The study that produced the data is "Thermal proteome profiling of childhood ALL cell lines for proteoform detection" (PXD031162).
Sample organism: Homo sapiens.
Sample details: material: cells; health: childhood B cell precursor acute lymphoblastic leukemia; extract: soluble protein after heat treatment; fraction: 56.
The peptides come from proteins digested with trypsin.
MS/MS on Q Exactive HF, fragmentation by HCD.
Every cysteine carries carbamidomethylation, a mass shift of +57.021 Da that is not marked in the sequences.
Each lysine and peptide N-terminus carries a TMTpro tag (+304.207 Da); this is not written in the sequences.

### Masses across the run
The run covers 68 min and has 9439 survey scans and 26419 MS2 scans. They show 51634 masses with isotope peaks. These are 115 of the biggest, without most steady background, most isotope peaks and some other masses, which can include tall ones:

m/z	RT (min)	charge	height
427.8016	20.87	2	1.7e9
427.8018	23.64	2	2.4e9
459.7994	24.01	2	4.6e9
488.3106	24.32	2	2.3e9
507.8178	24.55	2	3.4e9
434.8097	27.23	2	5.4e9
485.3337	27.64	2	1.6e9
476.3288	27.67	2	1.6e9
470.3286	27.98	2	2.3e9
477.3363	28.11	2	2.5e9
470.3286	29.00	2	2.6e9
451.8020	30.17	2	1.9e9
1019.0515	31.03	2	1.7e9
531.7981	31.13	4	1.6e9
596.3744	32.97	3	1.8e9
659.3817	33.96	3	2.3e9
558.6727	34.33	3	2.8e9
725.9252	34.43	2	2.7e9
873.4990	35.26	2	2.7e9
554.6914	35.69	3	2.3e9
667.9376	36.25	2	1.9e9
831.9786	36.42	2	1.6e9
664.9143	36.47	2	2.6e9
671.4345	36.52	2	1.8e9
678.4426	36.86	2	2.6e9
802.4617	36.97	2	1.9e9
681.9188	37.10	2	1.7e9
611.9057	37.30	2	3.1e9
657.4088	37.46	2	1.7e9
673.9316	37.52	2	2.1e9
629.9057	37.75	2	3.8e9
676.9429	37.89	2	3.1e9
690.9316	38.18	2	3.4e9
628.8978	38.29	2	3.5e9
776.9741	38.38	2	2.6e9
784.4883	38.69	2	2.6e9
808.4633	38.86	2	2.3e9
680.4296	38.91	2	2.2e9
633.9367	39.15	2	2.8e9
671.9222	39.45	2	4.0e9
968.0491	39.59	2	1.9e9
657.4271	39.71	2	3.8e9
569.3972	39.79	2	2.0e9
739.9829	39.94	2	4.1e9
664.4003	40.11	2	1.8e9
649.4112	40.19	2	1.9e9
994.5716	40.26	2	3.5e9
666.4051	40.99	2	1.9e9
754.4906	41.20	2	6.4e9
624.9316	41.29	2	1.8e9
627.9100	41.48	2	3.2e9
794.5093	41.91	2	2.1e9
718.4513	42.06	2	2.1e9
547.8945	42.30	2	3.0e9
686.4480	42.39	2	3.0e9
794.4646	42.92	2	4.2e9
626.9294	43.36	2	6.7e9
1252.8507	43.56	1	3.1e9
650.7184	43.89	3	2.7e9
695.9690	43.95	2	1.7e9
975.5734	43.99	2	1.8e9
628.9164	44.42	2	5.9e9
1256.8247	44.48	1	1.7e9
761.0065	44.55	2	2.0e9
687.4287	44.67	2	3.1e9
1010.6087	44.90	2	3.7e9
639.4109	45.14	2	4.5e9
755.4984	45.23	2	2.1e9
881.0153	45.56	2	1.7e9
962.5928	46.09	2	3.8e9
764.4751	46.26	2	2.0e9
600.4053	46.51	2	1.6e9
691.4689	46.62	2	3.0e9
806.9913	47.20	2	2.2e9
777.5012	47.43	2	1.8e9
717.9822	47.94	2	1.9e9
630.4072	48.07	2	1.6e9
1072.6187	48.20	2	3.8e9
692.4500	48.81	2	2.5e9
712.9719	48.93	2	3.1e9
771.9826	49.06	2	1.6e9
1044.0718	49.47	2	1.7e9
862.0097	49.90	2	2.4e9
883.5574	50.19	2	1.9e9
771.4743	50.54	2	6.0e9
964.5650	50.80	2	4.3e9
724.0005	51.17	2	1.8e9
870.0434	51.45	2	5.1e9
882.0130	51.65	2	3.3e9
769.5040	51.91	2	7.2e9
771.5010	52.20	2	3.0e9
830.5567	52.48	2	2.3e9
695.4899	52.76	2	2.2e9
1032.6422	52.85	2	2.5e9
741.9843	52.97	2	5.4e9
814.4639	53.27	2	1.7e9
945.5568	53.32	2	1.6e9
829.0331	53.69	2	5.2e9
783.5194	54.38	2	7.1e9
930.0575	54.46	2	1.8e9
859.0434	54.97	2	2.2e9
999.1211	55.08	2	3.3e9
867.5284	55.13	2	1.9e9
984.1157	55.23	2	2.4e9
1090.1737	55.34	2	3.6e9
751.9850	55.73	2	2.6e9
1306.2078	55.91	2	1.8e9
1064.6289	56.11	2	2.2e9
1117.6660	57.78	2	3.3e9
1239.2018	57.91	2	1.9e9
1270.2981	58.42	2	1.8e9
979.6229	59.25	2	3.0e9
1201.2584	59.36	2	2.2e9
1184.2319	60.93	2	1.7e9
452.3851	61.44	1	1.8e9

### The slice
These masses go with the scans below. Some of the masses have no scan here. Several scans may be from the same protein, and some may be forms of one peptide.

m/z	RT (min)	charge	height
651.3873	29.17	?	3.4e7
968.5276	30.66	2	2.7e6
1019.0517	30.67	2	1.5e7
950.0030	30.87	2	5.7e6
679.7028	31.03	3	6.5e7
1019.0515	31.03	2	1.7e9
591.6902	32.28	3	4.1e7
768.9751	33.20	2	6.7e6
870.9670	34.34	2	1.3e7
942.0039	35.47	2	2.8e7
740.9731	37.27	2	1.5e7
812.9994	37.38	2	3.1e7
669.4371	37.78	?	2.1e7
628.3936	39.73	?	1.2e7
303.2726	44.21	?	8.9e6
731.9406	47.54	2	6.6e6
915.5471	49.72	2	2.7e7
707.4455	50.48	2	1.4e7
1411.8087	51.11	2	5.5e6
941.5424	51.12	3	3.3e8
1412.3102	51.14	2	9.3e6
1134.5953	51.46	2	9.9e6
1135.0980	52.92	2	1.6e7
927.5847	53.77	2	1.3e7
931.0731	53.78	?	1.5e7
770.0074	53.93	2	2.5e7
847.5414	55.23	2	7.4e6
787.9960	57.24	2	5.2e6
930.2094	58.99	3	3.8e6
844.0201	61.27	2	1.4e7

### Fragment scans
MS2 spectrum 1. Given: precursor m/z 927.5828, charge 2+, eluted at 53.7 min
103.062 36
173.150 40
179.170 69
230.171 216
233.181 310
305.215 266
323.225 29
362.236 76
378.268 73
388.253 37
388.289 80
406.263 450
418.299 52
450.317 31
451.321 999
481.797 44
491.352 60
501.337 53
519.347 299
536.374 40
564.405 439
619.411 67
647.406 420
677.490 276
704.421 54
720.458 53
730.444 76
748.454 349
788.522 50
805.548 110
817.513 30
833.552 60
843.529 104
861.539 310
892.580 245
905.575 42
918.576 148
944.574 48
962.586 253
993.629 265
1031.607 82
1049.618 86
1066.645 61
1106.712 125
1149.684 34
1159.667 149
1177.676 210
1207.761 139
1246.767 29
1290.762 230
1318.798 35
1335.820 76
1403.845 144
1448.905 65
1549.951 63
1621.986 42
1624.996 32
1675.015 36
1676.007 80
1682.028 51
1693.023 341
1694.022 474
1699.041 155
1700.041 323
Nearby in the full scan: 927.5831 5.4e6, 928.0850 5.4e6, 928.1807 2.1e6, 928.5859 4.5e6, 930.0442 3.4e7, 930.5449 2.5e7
ID: TLQTLTSQLLK, almost certain, 99%
Source protein: Conserved oligomeric Golgi complex subunit 3 (COG3, Q96JB2)
Assigned peaks:
intact tag 305.215
a1 378.268
b1 406.263
y1 451.321
a2 491.352
b2-H2O 501.337
b2 519.347
y2 564.405
a3 619.411
b3 647.406
y3 677.490
a4 720.458
b4-H2O 730.444
b4 748.454
y4-NH3 788.522
y4 805.548
b5-H2O 843.529
b5 861.539
y5 892.580
p-H2O 2+ 918.576
b6-H2O 944.574
b6 962.586
y6 993.629
b7-H2O 1031.607
b7 1049.618
y7 1106.712
a8 1149.684
b8-H2O 1159.667
b8 1177.676
y8 1207.761
b9 1290.762
y9-NH3 1318.798
y9 1335.820
b10 1403.845
y10 1448.905

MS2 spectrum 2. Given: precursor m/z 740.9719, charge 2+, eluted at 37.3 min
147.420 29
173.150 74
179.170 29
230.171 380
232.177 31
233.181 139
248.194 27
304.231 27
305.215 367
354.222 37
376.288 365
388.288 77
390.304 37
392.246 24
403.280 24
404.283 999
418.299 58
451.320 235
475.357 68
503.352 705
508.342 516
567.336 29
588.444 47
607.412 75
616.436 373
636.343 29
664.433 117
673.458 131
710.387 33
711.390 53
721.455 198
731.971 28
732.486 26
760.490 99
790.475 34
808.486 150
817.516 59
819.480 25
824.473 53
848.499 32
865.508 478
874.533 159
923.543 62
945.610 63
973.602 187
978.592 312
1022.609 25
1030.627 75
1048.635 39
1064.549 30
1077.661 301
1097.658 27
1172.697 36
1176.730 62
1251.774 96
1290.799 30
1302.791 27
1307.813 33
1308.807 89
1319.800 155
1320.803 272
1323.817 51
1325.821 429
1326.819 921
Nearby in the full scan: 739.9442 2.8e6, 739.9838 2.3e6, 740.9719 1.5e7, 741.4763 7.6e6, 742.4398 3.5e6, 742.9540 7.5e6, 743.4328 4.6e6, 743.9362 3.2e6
ID: VVLGSGGVGK, almost certain, 99%
Source protein: Ras-related protein Rap-1A (RAP1A, P62834) (or a close relative)
Assigned peaks:
intact tag 305.215
a1 376.288
b1 404.283
y1 451.320
a2 475.357
b2 503.352
y2 508.342
a3 588.444
y3 607.412
b3 616.436
y4 664.433
b4 673.458
y5 721.455
p-H2O 2+ 731.971
b5 760.490
y6-H2O 790.475
y6 808.486
b6 817.516
y7 865.508
b7 874.533
a8 945.610
b8 973.602
y8 978.592
b9 1030.627
y9 1077.661

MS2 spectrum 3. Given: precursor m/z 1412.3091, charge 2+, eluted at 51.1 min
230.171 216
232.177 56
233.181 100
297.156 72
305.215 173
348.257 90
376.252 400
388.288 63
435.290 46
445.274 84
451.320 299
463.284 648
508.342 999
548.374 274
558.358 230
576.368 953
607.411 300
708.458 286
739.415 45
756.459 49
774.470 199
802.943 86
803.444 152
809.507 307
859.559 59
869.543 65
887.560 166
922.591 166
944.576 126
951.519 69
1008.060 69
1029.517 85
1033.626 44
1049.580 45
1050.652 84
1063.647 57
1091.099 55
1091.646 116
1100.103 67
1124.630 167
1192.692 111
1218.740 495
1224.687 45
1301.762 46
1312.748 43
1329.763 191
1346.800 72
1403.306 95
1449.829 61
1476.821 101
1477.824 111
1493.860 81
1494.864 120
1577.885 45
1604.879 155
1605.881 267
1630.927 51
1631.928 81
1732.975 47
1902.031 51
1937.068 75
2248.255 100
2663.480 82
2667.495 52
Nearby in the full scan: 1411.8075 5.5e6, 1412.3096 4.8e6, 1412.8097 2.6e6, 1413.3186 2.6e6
ID: ASLPTLGFTHFQ(deam)PAQLTTVGK, about even, 40%; or ASLPTLGFTHFQPAQLTTVGK via the M+1 peak, less likely, 35%
Deamidation and a 13C precursor both add about 1 Da.
Source protein: Adenylosuccinate lyase (ADSL, P30566), if the peptide is right
Assigned peaks, assuming the first:
int. PAQ 297.156
intact tag 305.215
a1 348.257
b1 376.252
a2 435.290
b2-H2O 445.274
y1 451.320
b2 463.284
y2 508.342
a3 548.374
b3-H2O 558.358
b3 576.368
y3 607.411
y4 708.458
y11-NH3 2+ 739.415
b5-H2O 756.459
b5 774.470
b12 2+ 803.444
y5 809.507
a6 859.559
b6-H2O 869.543
b6 887.560
y6 922.591
b7 944.576
b15 2+ 951.519
b16 2+ 1008.060
y7-NH3 1033.626
b17-H2O 2+ 1049.580
y7 1050.652
a8 1063.647
b8 1091.646
b18-H2O 2+ 1100.103
y18 2+ 1124.630
b9 1192.692
y9 1218.740
y20 2+ 1224.687
a10 1301.762
b10 1329.763
p-H2O 2+ 1403.306
b11 1476.821
y11-NH3 1477.824
y11 1494.864
b12 1605.881
y12 1631.928
y13 1732.975
b15 1902.031
y15 1937.068
y18 2248.255

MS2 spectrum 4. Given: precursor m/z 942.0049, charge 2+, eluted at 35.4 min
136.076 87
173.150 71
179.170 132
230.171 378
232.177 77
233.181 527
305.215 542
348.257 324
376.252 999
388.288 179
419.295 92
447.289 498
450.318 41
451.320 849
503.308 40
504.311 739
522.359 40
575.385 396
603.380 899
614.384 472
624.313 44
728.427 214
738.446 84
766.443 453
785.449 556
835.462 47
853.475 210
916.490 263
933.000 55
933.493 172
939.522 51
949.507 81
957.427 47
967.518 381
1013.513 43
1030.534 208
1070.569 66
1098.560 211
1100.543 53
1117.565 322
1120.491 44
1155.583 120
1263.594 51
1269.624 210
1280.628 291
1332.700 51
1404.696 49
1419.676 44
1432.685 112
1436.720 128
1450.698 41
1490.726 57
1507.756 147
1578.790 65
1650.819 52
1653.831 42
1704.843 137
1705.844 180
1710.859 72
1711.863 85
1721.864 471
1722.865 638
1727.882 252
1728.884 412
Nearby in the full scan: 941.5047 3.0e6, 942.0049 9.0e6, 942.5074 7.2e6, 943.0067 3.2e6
ID: AAGVYSNMGNYK, almost certain, 99%
Source protein: Dipeptidyl peptidase 3 (DPP3, Q9NY33)
Assigned peaks:
imm. Y 136.076
intact tag 305.215
a1 348.257
b1 376.252
a2 419.295
b2 447.289
y1 451.320
b3 504.311
a4 575.385
b4 603.380
y2 614.384
y3 728.427
a5 738.446
b5 766.443
y4 785.449
b6-H2O 835.462
b6 853.475
y5 916.490
p-H2O 2+ 933.000
p-NH3 2+ 933.493
a7 939.522
b7-H2O 949.507
b7 967.518
y6-NH3 1013.513
y6 1030.534
a8 1070.569
b8 1098.560
y7-NH3 1100.543
y7 1117.565
b9 1155.583
y8-NH3 1263.594
b10 1269.624
y8 1280.628
a11 1404.696
b11 1432.685
y10 1436.720
y11-NH3 1490.726
y11 1507.756

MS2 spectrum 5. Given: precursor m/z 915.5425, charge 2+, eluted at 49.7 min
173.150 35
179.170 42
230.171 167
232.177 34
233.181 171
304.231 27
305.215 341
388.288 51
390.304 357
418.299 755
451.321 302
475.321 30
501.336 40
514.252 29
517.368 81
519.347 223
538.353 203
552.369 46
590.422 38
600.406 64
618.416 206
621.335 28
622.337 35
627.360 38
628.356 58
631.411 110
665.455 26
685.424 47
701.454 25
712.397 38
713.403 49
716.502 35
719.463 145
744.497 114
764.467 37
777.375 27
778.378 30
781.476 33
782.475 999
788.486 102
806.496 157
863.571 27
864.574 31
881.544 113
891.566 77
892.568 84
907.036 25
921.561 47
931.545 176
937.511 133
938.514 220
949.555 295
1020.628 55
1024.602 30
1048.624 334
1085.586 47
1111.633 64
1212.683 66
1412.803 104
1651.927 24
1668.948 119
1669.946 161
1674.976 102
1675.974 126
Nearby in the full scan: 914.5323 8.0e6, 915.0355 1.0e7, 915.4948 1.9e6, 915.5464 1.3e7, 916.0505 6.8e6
ID: ITVTSE(me)VPFSK, highly likely, 90%
Source protein: Large ribosomal subunit protein eL22 (RPL22, P35268)
Assigned peaks:
intact tag 305.215
a1 390.304
b1 418.299
y1 451.321
b2-H2O 501.336
b2 519.347
y2 538.353
a3 590.422
b3-H2O 600.406
b3 618.416
y3 685.424
b4-H2O 701.454
b4 719.463
y4-H2O 764.467
y4 782.475
b5-H2O 788.486
b5 806.496
y5 881.544
p-NH3 2+ 907.036
a6 921.561
b6-H2O 931.545
b6 949.555
a7 1020.628
y6 1024.602
b7 1048.624
y7 1111.633
y8 1212.683
y10 1412.803

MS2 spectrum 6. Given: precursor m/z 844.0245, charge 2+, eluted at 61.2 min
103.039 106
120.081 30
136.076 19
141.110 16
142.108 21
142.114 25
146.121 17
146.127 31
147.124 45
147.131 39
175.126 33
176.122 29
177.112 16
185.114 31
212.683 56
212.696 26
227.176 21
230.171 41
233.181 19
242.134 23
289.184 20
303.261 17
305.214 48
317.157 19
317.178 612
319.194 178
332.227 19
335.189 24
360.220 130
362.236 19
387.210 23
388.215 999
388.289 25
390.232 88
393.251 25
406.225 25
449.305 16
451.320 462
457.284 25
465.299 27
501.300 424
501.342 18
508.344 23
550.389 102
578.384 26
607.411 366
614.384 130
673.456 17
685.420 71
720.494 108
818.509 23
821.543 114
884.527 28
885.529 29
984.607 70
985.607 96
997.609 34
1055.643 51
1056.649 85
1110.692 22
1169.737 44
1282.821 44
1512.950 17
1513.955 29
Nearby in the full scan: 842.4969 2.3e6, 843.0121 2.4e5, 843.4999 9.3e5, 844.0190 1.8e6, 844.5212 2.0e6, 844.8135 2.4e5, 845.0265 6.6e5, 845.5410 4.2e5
ID: unknown

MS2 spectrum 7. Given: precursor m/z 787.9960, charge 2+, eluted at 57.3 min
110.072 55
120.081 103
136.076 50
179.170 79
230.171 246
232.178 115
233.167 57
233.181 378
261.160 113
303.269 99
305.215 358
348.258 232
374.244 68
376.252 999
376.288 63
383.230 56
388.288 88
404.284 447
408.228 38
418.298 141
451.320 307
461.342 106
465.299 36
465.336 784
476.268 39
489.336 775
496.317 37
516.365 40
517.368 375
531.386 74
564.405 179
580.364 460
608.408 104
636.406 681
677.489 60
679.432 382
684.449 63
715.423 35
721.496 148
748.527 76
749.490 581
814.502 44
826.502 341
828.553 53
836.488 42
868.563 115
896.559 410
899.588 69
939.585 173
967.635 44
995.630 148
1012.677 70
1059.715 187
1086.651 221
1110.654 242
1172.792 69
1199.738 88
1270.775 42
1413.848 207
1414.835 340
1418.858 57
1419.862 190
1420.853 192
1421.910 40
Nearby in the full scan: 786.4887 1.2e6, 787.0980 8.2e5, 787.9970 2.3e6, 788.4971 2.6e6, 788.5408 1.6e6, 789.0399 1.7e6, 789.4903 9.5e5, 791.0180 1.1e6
ID: unidentified

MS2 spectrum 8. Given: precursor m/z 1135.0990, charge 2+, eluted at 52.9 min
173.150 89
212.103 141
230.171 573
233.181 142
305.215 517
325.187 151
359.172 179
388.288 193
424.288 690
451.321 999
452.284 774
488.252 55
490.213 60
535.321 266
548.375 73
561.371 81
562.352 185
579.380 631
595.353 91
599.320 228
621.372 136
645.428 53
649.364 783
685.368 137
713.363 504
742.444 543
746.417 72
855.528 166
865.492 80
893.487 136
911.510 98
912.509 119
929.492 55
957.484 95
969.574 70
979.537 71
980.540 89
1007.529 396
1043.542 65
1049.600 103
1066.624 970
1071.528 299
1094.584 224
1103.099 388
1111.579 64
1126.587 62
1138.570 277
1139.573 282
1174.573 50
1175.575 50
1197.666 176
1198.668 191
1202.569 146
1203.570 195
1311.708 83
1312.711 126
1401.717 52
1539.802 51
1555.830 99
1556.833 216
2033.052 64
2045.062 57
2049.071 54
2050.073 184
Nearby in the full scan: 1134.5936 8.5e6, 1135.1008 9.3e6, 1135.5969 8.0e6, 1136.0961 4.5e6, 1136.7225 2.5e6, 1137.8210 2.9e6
ID: FM(ox)NPFNMPNLYQK via the M+1 peak, almost certain, 99%
Source protein: Stress-induced-phosphoprotein 1 (STIP1, P31948)
Assigned peaks:
int. NP 212.103
intact tag 305.215
int. PNL 325.187
int. NPF 359.172
a1 424.288
y1 451.321
b1 452.284
int. PNLY 488.252
int. PFNM 490.213
b2-CH4SO 535.321
y2-H2O 561.371
y2-NH3 562.352
y2 579.380
b2 599.320
b3-CH4SO 649.364
a3 685.368
b3 713.363
y3 742.444
b4-CH4SO 746.417
y4 855.528
b5-CH4SO 893.487
a5 929.492
b5 957.484
y5 969.574
b6-CH4SO 1007.529
y6-NH3 1049.600
y6 1066.624
b6 1071.528
b7-CH4SO 1138.570
b7-CH4SO M+1 1139.573
a7 1174.573
a7 M+1 1175.575
y7 1197.666
y7 M+1 1198.668
b7 1202.569
b7 M+1 1203.570
y8 1311.708
y8 M+1 1312.711
y10 1555.830
y10 M+1 1556.833

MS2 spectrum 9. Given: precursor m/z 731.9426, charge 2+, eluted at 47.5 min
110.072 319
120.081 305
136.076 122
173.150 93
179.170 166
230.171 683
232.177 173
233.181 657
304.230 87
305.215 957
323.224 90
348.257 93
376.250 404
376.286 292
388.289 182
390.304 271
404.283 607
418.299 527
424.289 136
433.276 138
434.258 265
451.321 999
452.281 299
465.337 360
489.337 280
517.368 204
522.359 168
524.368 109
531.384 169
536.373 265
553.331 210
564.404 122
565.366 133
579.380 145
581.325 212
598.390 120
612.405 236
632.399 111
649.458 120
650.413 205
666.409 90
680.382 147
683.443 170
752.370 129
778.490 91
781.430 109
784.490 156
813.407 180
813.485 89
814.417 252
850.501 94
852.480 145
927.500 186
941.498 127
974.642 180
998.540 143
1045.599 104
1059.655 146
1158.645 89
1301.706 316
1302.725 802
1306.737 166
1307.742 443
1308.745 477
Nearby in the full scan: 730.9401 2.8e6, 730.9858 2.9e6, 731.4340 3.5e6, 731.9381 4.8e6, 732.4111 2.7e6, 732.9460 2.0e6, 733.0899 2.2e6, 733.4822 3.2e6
ID: not identified

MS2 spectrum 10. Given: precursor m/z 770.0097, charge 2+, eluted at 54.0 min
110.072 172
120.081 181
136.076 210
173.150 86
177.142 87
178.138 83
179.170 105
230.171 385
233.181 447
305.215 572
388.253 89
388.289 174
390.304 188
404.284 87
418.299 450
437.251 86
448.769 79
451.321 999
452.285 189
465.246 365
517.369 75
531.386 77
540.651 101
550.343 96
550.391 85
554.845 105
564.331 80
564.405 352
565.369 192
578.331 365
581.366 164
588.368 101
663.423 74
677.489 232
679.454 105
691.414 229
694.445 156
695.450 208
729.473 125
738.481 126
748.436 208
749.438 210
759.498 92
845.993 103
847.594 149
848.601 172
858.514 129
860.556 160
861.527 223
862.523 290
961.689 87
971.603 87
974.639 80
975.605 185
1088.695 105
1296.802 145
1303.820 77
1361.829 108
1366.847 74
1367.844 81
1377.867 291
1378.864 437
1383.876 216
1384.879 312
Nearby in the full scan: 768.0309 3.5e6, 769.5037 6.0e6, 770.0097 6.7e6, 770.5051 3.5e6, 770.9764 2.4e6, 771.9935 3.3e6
ID: CLIGIIIK via the M+1 peak, almost certain, 99%
Source protein: Condensin-2 complex subunit G2 (NCAPG2, Q86XI2)
Assigned peaks:
intact tag 305.215
a1 437.251
y1 451.321
b1 465.246
y2 564.405
b2 578.331
a3 663.423
y3 677.489
b3 691.414
b4 748.436
b4 M+1 749.438
y5 847.594
y5 M+1 848.601
b5 861.527
b5 M+1 862.523

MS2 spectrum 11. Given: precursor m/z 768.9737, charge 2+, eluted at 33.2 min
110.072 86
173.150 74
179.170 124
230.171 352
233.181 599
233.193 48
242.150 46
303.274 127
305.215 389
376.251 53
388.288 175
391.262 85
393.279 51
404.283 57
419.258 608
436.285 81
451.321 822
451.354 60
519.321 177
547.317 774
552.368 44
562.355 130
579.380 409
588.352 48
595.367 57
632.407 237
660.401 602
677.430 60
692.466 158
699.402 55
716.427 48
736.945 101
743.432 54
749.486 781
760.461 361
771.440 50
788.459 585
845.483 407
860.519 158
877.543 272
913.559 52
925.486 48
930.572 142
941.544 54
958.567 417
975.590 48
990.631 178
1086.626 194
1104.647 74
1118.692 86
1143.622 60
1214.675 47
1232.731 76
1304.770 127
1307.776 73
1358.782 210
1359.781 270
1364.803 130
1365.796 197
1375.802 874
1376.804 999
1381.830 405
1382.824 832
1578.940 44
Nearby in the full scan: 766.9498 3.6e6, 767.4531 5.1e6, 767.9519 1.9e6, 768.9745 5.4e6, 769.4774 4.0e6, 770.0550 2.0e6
ID: NQLQGLQK, almost certain, 99%
Source protein: Condensin-2 complex subunit G2 (NCAPG2, Q86XI2)
Assigned peaks:
int. QL 242.150
intact tag 305.215
a1 391.262
b1 419.258
y1 451.321
a2 519.321
b2 547.317
y2-NH3 562.355
y2 579.380
a3 632.407
b3 660.401
y3 692.466
y4 749.486
p-NH3 2+ 760.461
b4-NH3 771.440
b4 788.459
b5 845.483
y5-NH3 860.519
y5 877.543
a6 930.572
b6-NH3 941.544
b6 958.567
y6 990.631
b7 1086.626
y7 1118.692

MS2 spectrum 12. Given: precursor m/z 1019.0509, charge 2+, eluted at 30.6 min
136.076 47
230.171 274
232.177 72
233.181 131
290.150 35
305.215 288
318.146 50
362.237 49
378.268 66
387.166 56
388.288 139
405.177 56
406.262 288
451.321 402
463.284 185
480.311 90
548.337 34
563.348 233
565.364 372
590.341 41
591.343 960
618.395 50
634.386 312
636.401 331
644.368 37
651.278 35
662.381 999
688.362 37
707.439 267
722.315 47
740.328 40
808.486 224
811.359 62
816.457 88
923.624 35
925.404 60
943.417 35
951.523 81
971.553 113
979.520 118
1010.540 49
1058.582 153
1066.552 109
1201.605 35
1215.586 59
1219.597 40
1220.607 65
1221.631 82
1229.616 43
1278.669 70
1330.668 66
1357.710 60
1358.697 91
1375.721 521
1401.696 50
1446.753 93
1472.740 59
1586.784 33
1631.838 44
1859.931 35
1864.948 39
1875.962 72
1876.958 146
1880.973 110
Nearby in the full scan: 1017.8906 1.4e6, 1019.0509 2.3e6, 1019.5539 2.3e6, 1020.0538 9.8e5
ID: TGQAPGYSYTAANK, almost certain, 99%
Source protein: Cytochrome c (CYCS, P99999)
Assigned peaks:
imm. Y 136.076
intact tag 305.215
int. PGY 318.146
a1 378.268
int. PGYS 405.177
b1 406.262
y1 451.321
b2 463.284
y2-NH3 548.337
a3 563.348
y2 565.364
b3 591.343
y3-H2O 618.395
a4 634.386
y3 636.401
b4-H2O 644.368
b4 662.381
y10 2+ 688.362
y4 707.439
y5 808.486
b6 816.457
a7 951.523
y6 971.553
b7 979.520
p-NH3 2+ 1010.540
y7 1058.582
b8 1066.552
b9 1229.616
y9 1278.669
b10 1330.668
y10-H2O 1357.710
y10-NH3 1358.697
y10 1375.721
b11 1401.696
y11 1446.753
b12 1472.740
b13 1586.784
y13 1631.838

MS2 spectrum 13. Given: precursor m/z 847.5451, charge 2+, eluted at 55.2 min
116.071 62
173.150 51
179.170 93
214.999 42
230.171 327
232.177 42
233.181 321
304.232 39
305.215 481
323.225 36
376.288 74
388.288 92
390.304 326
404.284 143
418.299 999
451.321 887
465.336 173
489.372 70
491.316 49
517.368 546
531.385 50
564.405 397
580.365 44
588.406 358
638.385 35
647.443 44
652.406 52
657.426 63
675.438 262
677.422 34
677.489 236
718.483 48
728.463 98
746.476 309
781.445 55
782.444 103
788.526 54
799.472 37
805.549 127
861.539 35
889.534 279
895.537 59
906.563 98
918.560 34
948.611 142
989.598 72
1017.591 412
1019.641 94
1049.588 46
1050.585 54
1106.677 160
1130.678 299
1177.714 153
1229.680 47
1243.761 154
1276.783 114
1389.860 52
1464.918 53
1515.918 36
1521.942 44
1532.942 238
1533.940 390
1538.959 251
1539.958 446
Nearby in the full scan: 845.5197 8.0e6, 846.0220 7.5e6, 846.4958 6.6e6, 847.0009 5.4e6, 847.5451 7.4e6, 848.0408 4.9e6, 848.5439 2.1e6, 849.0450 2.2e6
ID: LVASAE(me)QLLK, highly likely, 90%
Source protein: Dipeptidyl peptidase 3 (DPP3, Q9NY33)
Assigned peaks:
intact tag 305.215
a1 390.304
b1 418.299
y1 451.321
a2 489.372
b2 517.368
y2 564.405
b3 588.406
a4 647.443
b4-H2O 657.426
b4 675.438
y3 677.489
a5 718.483
b5-H2O 728.463
b5 746.476
y4-NH3 788.526
y4 805.549
a6 861.539
b6 889.534
y5 948.611
a7 989.598
b7 1017.591
y6 1019.641
y7 1106.677
b8 1130.678
y8 1177.714
b9 1243.761
y9 1276.783

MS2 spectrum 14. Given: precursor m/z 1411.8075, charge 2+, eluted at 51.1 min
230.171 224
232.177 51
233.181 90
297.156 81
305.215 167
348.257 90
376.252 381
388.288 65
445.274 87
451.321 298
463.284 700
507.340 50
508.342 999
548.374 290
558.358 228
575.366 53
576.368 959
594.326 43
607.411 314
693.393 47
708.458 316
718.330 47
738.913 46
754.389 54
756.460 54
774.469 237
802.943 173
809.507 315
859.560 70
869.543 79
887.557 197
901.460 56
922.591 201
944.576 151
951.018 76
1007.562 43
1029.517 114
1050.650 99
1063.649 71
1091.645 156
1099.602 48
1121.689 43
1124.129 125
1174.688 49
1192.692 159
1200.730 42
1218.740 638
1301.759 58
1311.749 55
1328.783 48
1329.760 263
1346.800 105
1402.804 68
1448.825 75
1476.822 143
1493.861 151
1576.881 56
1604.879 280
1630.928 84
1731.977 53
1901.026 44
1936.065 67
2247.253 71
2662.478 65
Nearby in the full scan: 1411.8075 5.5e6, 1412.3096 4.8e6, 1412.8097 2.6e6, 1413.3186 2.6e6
ID: ASLPTLGFTHFQPAQLTTVGK, almost certain, 99%
Source protein: Adenylosuccinate lyase (ADSL, P30566)
Assigned peaks:
int. QPA 297.156
intact tag 305.215
a1 348.257
b1 376.252
b2-H2O 445.274
y1 451.321
b2 463.284
y2 508.342
a3 548.374
b3-H2O 558.358
b3 576.368
y3 607.411
y4 708.458
b11 2+ 738.913
b5-H2O 756.460
b5 774.469
b12 2+ 802.943
y5 809.507
a6 859.560
b6-H2O 869.543
b6 887.557
y6 922.591
b7 944.576
b15 2+ 951.018
b16 2+ 1007.562
y7 1050.650
a8 1063.649
b8 1091.645
b18-H2O 2+ 1099.602
y8 1121.689
y18 2+ 1124.129
b9-H2O 1174.688
b9 1192.692
y9-H2O 1200.730
y9 1218.740
a10 1301.759
b10-H2O 1311.749
y10-H2O 1328.783
b10 1329.760
y10 1346.800
p-H2O 2+ 1402.804
a11 1448.825
b11 1476.822
y11 1493.861
a12 1576.881
b12 1604.879
y12 1630.928
y13 1731.977
b15 1901.026
y15 1936.065
y18 2247.253

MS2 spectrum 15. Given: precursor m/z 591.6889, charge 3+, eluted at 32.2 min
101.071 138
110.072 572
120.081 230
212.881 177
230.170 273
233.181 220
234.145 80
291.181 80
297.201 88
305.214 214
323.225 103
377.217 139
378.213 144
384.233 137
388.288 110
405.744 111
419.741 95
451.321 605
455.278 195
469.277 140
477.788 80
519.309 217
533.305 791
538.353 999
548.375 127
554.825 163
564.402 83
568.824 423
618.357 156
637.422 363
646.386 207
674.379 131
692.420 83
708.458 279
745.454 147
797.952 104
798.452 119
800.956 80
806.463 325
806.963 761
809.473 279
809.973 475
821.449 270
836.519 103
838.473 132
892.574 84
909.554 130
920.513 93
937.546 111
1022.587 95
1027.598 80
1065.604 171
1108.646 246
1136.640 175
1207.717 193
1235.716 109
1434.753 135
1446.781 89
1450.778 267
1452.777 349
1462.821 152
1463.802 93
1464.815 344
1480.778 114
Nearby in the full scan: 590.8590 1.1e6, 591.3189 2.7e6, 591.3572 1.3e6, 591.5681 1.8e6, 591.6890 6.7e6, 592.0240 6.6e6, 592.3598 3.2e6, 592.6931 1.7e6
ID: RETFVQAVSK, almost certain, 99%
Source protein: Condensin-2 complex subunit G2 (NCAPG2, Q86XI2)
Assigned peaks:
imm. Q 101.071
imm. F 120.081
intact tag 305.214
b4 2+ 419.741
y1 451.321
b5 2+ 469.277
b6 2+ 533.305
y2 538.353
b7 2+ 568.824
b8 2+ 618.357
y3 637.422
b3-NH3 674.379
y4 708.458
b4-NH3 821.449
y5 836.519
b4 838.473
a5 909.554
b5-NH3 920.513
b5 937.546
b6 1065.604
a7 1108.646
b7 1136.640
a8 1207.717
b8 1235.716

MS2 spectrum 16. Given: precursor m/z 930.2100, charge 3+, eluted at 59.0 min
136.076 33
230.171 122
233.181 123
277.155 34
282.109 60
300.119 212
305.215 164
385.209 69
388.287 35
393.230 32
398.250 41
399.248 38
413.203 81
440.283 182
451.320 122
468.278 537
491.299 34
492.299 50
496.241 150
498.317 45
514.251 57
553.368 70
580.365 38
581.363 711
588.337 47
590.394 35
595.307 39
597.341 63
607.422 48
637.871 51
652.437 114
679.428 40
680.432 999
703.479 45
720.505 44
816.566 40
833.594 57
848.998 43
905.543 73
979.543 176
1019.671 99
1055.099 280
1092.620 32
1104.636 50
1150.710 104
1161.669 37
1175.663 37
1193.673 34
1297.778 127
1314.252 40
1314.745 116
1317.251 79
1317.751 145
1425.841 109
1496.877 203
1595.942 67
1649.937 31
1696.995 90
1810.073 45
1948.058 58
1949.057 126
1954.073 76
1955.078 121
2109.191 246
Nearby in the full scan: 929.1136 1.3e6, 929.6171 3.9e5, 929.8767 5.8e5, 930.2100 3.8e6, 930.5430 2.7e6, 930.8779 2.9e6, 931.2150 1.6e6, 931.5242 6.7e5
ID: YLVPSDITVAQFMWIIRK, almost certain, 99%
Source protein: Gamma-aminobutyric acid receptor-associated protein-like 2 (GABARAPL2, P60520)
Assigned peaks:
imm. Y 136.076
int. PSD-H2O 282.109
int. PSD 300.119
intact tag 305.215
int. PSDI 413.203
a1 440.283
y1 451.320
b1 468.278
int. PSDIT 514.251
a2 553.368
b2 581.363
y2-NH3 590.394
y2 607.422
a3 652.437
b3 680.432
y3-NH3 703.479
y3 720.505
y4-NH3 816.566
y4 833.594
y11 2+ 848.998
y12 2+ 905.543
b6 979.543
y5 1019.671
y15 2+ 1055.099
b7 1092.620
y16 2+ 1104.636
y6 1150.710
b8-H2O 1175.663
b8 1193.673
y7 1297.778
y8 1425.841
y9 1496.877
y10 1595.942
y11 1696.995
y12 1810.073
y15 2109.191

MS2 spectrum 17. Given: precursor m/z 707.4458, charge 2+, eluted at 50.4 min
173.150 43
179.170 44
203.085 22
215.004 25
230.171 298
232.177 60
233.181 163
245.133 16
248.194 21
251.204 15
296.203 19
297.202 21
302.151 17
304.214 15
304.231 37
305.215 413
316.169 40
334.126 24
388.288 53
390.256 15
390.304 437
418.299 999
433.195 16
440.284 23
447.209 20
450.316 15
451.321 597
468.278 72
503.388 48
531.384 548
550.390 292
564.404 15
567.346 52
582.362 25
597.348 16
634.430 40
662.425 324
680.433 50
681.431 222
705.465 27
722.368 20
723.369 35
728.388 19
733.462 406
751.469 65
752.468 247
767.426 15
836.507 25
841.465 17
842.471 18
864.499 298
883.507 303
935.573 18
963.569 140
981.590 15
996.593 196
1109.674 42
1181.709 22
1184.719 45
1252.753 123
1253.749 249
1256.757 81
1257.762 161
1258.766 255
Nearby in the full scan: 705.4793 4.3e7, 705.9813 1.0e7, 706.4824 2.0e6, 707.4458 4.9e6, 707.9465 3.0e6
ID: IIMAMVK, almost certain, 99%
Source protein: Adenylosuccinate lyase (ADSL, P30566)
Assigned peaks:
int. MA 203.085
int. IM 245.133
int. AMV 302.151
intact tag 305.215
int. IMA 316.169
int. MAM 334.126
a1 390.304
b1 418.299
int. MAMV 433.195
int. IMAM 447.209
y1 451.321
a2 503.388
b2 531.384
y2 550.390
a3 634.430
b3 662.425
y3 681.431
a4 705.465
b4 733.462
y4 752.468
a5 836.507
b5 864.499
y5 883.507
a6 935.573
b6 963.569
y6 996.593

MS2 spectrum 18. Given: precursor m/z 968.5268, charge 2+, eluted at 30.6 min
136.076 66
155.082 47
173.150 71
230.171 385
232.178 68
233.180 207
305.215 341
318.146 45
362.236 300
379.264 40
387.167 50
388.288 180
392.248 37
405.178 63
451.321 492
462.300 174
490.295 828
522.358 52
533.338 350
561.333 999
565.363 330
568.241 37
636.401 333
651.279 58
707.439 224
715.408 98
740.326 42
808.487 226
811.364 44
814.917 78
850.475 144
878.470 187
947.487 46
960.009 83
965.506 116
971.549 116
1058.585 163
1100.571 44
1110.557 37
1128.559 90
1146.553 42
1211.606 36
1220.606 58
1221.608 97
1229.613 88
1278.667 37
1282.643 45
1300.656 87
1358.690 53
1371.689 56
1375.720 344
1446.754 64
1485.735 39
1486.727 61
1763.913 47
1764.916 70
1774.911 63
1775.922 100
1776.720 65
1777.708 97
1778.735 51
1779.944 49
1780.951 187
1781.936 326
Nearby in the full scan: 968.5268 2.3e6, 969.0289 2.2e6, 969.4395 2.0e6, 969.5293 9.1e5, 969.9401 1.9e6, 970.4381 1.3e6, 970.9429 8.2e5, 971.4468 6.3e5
Against scan 12, this peptide measures about 101.05 Da lighter. The two peak together, so the shorter may have broken off the longer in the ion source. Shared peaks include scan 12's y3, y4, y5, y6, y7, y9, y10 and y11. Shifted by that mass: scan 12's b2 to 362.236 (b1 here), b3 to 490.295 (b2 here), b4 to 561.333 (b3 here), b6 to 715.408 (b5 here), b7 to 878.470 (b6 here).
ID: GQAPGYSYTAANK, almost certain, 99%
Source protein: Cytochrome c (CYCS, P99999)
Assigned peaks:
imm. Y 136.076
int. PG 155.082
intact tag 305.215
int. PGY 318.146
b1 362.236
int. PGYS 405.178
y1 451.321
a2 462.300
b2 490.295
a3 533.338
b3 561.333
y2 565.363
int. PGYSY 568.241
y3 636.401
y4 707.439
b5 715.408
y5 808.487
a6 850.475
b6 878.470
b7-H2O 947.487
p-NH3 2+ 960.009
b7 965.506
y6 971.549
y7 1058.585
a8 1100.571
b8-H2O 1110.557
b8 1128.559
b9-H2O 1211.606
b9 1229.613
y9 1278.667
b10-H2O 1282.643
b10 1300.656
y10-NH3 1358.690
b11 1371.689
y10 1375.720
y11 1446.754
b12 1485.735
b12 M+1 1486.727

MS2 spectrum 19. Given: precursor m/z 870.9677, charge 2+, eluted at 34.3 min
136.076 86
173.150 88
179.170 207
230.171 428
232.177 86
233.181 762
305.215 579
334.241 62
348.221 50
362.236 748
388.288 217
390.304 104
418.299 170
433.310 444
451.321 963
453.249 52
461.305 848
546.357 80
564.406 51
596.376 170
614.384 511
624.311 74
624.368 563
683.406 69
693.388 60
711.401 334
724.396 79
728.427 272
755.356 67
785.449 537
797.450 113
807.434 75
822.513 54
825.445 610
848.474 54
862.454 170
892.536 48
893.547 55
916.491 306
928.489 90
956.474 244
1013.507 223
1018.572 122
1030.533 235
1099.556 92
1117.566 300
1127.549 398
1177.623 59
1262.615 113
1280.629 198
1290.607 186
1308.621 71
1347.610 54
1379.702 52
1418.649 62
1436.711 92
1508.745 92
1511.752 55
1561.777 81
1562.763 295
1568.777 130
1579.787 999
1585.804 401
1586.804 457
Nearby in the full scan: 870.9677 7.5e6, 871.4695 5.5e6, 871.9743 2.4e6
Relative to scan 4, this peptide measures about 142.07 Da lighter. The peaks in common include that scan's y1, y2, y3, y4, y5, y6, y7 and y8. Moved by the same mass: scan 4's b3 to 362.236 (b1 here), b4 to 461.305 (b2 here), b5 to 624.368 (b3 here), b6 to 711.401 (b4 here), b7 to 825.445 (b5 here).
ID: GVYSNMGNYK, almost certain, 99%
Source protein: Dipeptidyl peptidase 3 (DPP3, Q9NY33)
Assigned peaks:
imm. Y 136.076
intact tag 305.215
a1 334.241
b1 362.236
a2 433.310
y1 451.321
b2 461.305
a3 596.376
y2 614.384
b3 624.368
a4 683.406
b4-H2O 693.388
b4 711.401
y3 728.427
y4 785.449
a5 797.450
b5-H2O 807.434
b5 825.445
p-NH3 2+ 862.454
y5 916.491
b7 1013.507
y6 1030.533
y7-H2O 1099.556
y7 1117.566
b8 1127.549
y8-H2O 1262.615
y8 1280.629
b9 1290.607
y9 1379.702

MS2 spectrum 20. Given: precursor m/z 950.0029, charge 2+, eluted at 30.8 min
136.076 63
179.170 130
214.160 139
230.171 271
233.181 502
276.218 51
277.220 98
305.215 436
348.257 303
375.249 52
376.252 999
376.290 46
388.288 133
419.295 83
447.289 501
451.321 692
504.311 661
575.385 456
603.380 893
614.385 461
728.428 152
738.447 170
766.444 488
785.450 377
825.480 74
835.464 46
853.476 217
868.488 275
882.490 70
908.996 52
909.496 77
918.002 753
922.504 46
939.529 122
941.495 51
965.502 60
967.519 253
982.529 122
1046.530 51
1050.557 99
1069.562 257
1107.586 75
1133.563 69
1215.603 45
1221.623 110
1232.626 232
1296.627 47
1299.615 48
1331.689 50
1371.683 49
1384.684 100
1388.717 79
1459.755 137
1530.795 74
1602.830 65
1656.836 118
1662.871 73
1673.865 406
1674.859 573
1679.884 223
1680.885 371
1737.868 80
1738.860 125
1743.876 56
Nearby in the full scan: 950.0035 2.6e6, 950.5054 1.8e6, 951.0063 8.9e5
Compared with scan 4, the neutral mass is about 16.00 Da heavier. Recurring here: scan 4's b4, b5, b6, b7, y1, y2, y3 and y4. Shifted by that mass: scan 4's y6 to 1046.530, y7 to 1133.563, y8 to 1296.627.
ID: AAGVYSNM(ox)GNYK, almost certain, 99%
Source protein: Dipeptidyl peptidase 3 (DPP3, Q9NY33)
Assigned peaks:
imm. Y 136.076
intact tag 305.215
a1 348.257
b1 376.252
a2 419.295
b2 447.289
y1 451.321
b3 504.311
a4 575.385
b4 603.380
y2 614.385
y3 728.428
a5 738.447
b5 766.444
y4 785.450
a6 825.480
b6-H2O 835.464
b6 853.476
y5-CH4SO 868.488
p-CH4SO 2+ 918.002
a7 939.529
p-NH3 2+ 941.495
b7 967.519
y6-CH4SO 982.529
y6 1046.530
b8-CH4SO 1050.557
y7-CH4SO 1069.562
y7 1133.563
b10-CH4SO 1221.623
y8-CH4SO 1232.626
y8 1296.627
y9-CH4SO 1331.689
b11-CH4SO 1384.684
y10-CH4SO 1388.717
y11-CH4SO 1459.755

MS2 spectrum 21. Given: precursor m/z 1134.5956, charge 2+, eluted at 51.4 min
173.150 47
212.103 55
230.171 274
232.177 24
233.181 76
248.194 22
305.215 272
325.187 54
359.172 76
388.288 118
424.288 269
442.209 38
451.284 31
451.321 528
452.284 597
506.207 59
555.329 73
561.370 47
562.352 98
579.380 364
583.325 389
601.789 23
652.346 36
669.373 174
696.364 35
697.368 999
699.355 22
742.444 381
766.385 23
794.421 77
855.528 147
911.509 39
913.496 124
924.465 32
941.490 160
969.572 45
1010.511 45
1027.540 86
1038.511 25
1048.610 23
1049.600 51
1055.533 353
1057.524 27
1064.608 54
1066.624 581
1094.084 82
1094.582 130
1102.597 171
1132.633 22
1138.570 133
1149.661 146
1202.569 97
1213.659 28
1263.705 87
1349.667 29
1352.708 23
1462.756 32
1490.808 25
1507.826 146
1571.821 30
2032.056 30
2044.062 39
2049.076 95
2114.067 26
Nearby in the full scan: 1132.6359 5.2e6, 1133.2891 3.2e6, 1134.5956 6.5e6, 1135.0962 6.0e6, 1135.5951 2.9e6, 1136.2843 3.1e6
ID: FMNPFNM(ox)PNLYQK, almost certain, 99%
Source protein: Stress-induced-phosphoprotein 1 (STIP1, P31948)
Assigned peaks:
int. NP 212.103
intact tag 305.215
int. PNL 325.187
int. NPF 359.172
a1 424.288
y1 451.321
b1 452.284
int. PFNM(ox) 506.207
a2 555.329
y2-H2O 561.370
y2-NH3 562.352
y2 579.380
b2 583.325
a3 669.373
b3 697.368
y3 742.444
b4 794.421
y4 855.528
a5 913.496
b5-NH3 924.465
b5 941.490
y5 969.572
a6 1027.540
b6-NH3 1038.511
y6-NH3 1049.600
b6 1055.533
y6 1066.624
p-CH4SO 2+ 1102.597
b7-CH4SO 1138.570
y7-CH4SO 1149.661
b7 1202.569
y7 1213.659
y8-CH4SO 1263.705
b9-CH4SO 1349.667
b10-CH4SO 1462.756
y10-CH4SO 1507.826
y10 1571.821

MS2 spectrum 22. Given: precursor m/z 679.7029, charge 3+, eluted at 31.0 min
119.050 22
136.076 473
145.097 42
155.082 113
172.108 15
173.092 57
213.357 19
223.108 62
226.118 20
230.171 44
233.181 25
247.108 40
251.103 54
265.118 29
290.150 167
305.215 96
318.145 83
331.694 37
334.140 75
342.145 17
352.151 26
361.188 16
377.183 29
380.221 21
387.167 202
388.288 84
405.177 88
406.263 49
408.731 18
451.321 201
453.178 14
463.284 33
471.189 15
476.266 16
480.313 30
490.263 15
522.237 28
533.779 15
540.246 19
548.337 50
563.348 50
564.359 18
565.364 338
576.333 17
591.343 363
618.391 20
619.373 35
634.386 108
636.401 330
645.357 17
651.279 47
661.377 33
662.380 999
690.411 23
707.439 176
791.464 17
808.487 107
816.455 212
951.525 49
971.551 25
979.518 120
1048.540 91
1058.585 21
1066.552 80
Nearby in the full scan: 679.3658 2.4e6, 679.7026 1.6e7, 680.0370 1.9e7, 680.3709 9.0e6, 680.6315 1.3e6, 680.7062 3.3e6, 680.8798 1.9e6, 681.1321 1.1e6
The same neutral mass as scan 12, in a different charge state and at about the same time. The peaks in common include scan 12's b8, y1, y2, y3, y4, y5, y6 and y7.
ID: TGQAPGYSYTAANK, almost certain, 99%
Source protein: Cytochrome c (CYCS, P99999)
Assigned peaks:
imm. Y 136.076
int. TA-CO 145.097
int. PG 155.082
int. TA 173.092
int. YS-CO 223.108
int. APG 226.118
int. YT-H2O 247.108
int. YS 251.103
int. YT 265.118
intact tag 305.215
int. PGY 318.145
int. SYT-H2O 334.140
int. SYT 352.151
int. PGYS 405.177
b1 406.263
y1 451.321
b2 463.284
int. GYSY 471.189
y2-NH3 548.337
a3 563.348
y2 565.364
b3 591.343
y3-H2O 618.391
y3-NH3 619.373
a4 634.386
y3 636.401
b4-NH3 645.357
b4 662.380
y4-NH3 690.411
y4 707.439
y5-NH3 791.464
y5 808.487
b6 816.455
a7 951.525
y6 971.551
b7 979.518
b8-H2O 1048.540
y7 1058.585
b8 1066.552

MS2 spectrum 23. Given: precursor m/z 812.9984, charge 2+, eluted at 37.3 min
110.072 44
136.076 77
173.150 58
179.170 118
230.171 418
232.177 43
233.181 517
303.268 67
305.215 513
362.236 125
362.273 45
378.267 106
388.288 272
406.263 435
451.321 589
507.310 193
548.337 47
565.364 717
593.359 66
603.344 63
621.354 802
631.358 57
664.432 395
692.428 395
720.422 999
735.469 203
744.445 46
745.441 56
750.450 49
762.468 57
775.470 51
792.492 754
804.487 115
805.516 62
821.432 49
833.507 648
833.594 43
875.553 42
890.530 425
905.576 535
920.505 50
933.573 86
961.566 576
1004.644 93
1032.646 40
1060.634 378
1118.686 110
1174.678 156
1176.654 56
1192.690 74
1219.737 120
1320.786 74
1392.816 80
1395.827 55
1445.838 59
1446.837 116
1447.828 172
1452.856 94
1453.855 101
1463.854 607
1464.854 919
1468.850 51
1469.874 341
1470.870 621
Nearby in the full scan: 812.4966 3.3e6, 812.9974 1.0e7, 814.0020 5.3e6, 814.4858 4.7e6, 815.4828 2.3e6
ID: TTNVLGAVNK, almost certain, 99%
Source protein: Sister chromatid cohesion protein PDS5 homolog B (PDS5B, Q9NTI5)
Assigned peaks:
intact tag 305.215
a1 378.267
b1 406.263
y1 451.321
b2 507.310
y2-NH3 548.337
y2 565.364
a3 593.359
b3-H2O 603.344
b3 621.354
y3 664.432
a4 692.428
b4 720.422
y4 735.469
y5-NH3 775.470
y5 792.492
p-NH3 2+ 804.487
a5 805.516
b5 833.507
b6 890.530
y6 905.576
a7 933.573
b7 961.566
y7 1004.644
a8 1032.646
b8 1060.634
y8 1118.686
b9 1174.678
y9 1219.737

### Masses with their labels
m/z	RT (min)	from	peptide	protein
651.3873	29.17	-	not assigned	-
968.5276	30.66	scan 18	GQAPGYSYTAANK	CYCS
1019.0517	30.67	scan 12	TGQAPGYSYTAANK	CYCS
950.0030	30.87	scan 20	AAGVYSNM(ox)GNYK	DPP3
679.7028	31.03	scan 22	TGQAPGYSYTAANK	CYCS
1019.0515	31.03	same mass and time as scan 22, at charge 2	TGQAPGYSYTAANK	CYCS
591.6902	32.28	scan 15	RETFVQAVSK	NCAPG2
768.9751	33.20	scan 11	NQLQGLQK	NCAPG2
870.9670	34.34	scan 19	GVYSNMGNYK	DPP3
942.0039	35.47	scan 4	AAGVYSNMGNYK	DPP3
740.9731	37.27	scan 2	VVLGSGGVGK	RAP1A (or a close relative)
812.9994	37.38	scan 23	TTNVLGAVNK	PDS5B
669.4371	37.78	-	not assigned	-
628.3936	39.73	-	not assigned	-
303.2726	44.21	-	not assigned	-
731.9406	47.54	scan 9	not assigned	-
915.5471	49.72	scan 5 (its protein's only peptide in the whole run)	ITVTSE(me)VPFSK	RPL22 (rests on one peptide)
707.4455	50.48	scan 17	IIMAMVK	ADSL
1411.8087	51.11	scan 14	ASLPTLGFTHFQPAQLTTVGK	ADSL
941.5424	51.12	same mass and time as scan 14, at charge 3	ASLPTLGFTHFQPAQLTTVGK	ADSL
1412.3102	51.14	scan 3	ASLPTLGFTHFQ(deam)PAQLTTVGK (only a guess)	ADSL, if the peptide is right
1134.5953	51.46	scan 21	FMNPFNM(ox)PNLYQK	STIP1
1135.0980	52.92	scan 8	FM(ox)NPFNMPNLYQK via the M+1 peak	STIP1
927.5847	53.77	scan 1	TLQTLTSQLLK	COG3
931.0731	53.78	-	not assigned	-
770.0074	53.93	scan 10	CLIGIIIK via the M+1 peak	NCAPG2
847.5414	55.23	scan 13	LVASAE(me)QLLK	DPP3
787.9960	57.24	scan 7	not assigned	-
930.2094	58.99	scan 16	YLVPSDITVAQFMWIIRK	GABARAPL2
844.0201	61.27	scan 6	not assigned	-

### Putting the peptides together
- Scans 4, 13, 19 and 20: 3 peptides of Dipeptidyl peptidase 3 (DPP3, Q9NY33). These scans cover residues 96-107 and 346-355 of its 737 residues.
- Scans 10, 11 and 15: 3 peptides of Condensin-2 complex subunit G2 (NCAPG2, Q86XI2). These scans cover residues 4-13, 249-256 and 1047-1054 of its 1143 residues.
- Scans 12, 18 and 22: 2 peptides of Cytochrome c (CYCS, P99999). These scans cover residues 41-54 of its 105 residues.
- Scans 14 and 17: 2 peptides of Adenylosuccinate lyase (ADSL, P30566). These scans cover residues 150-170 and 385-391 of its 484 residues. Scan 3 may belong here too.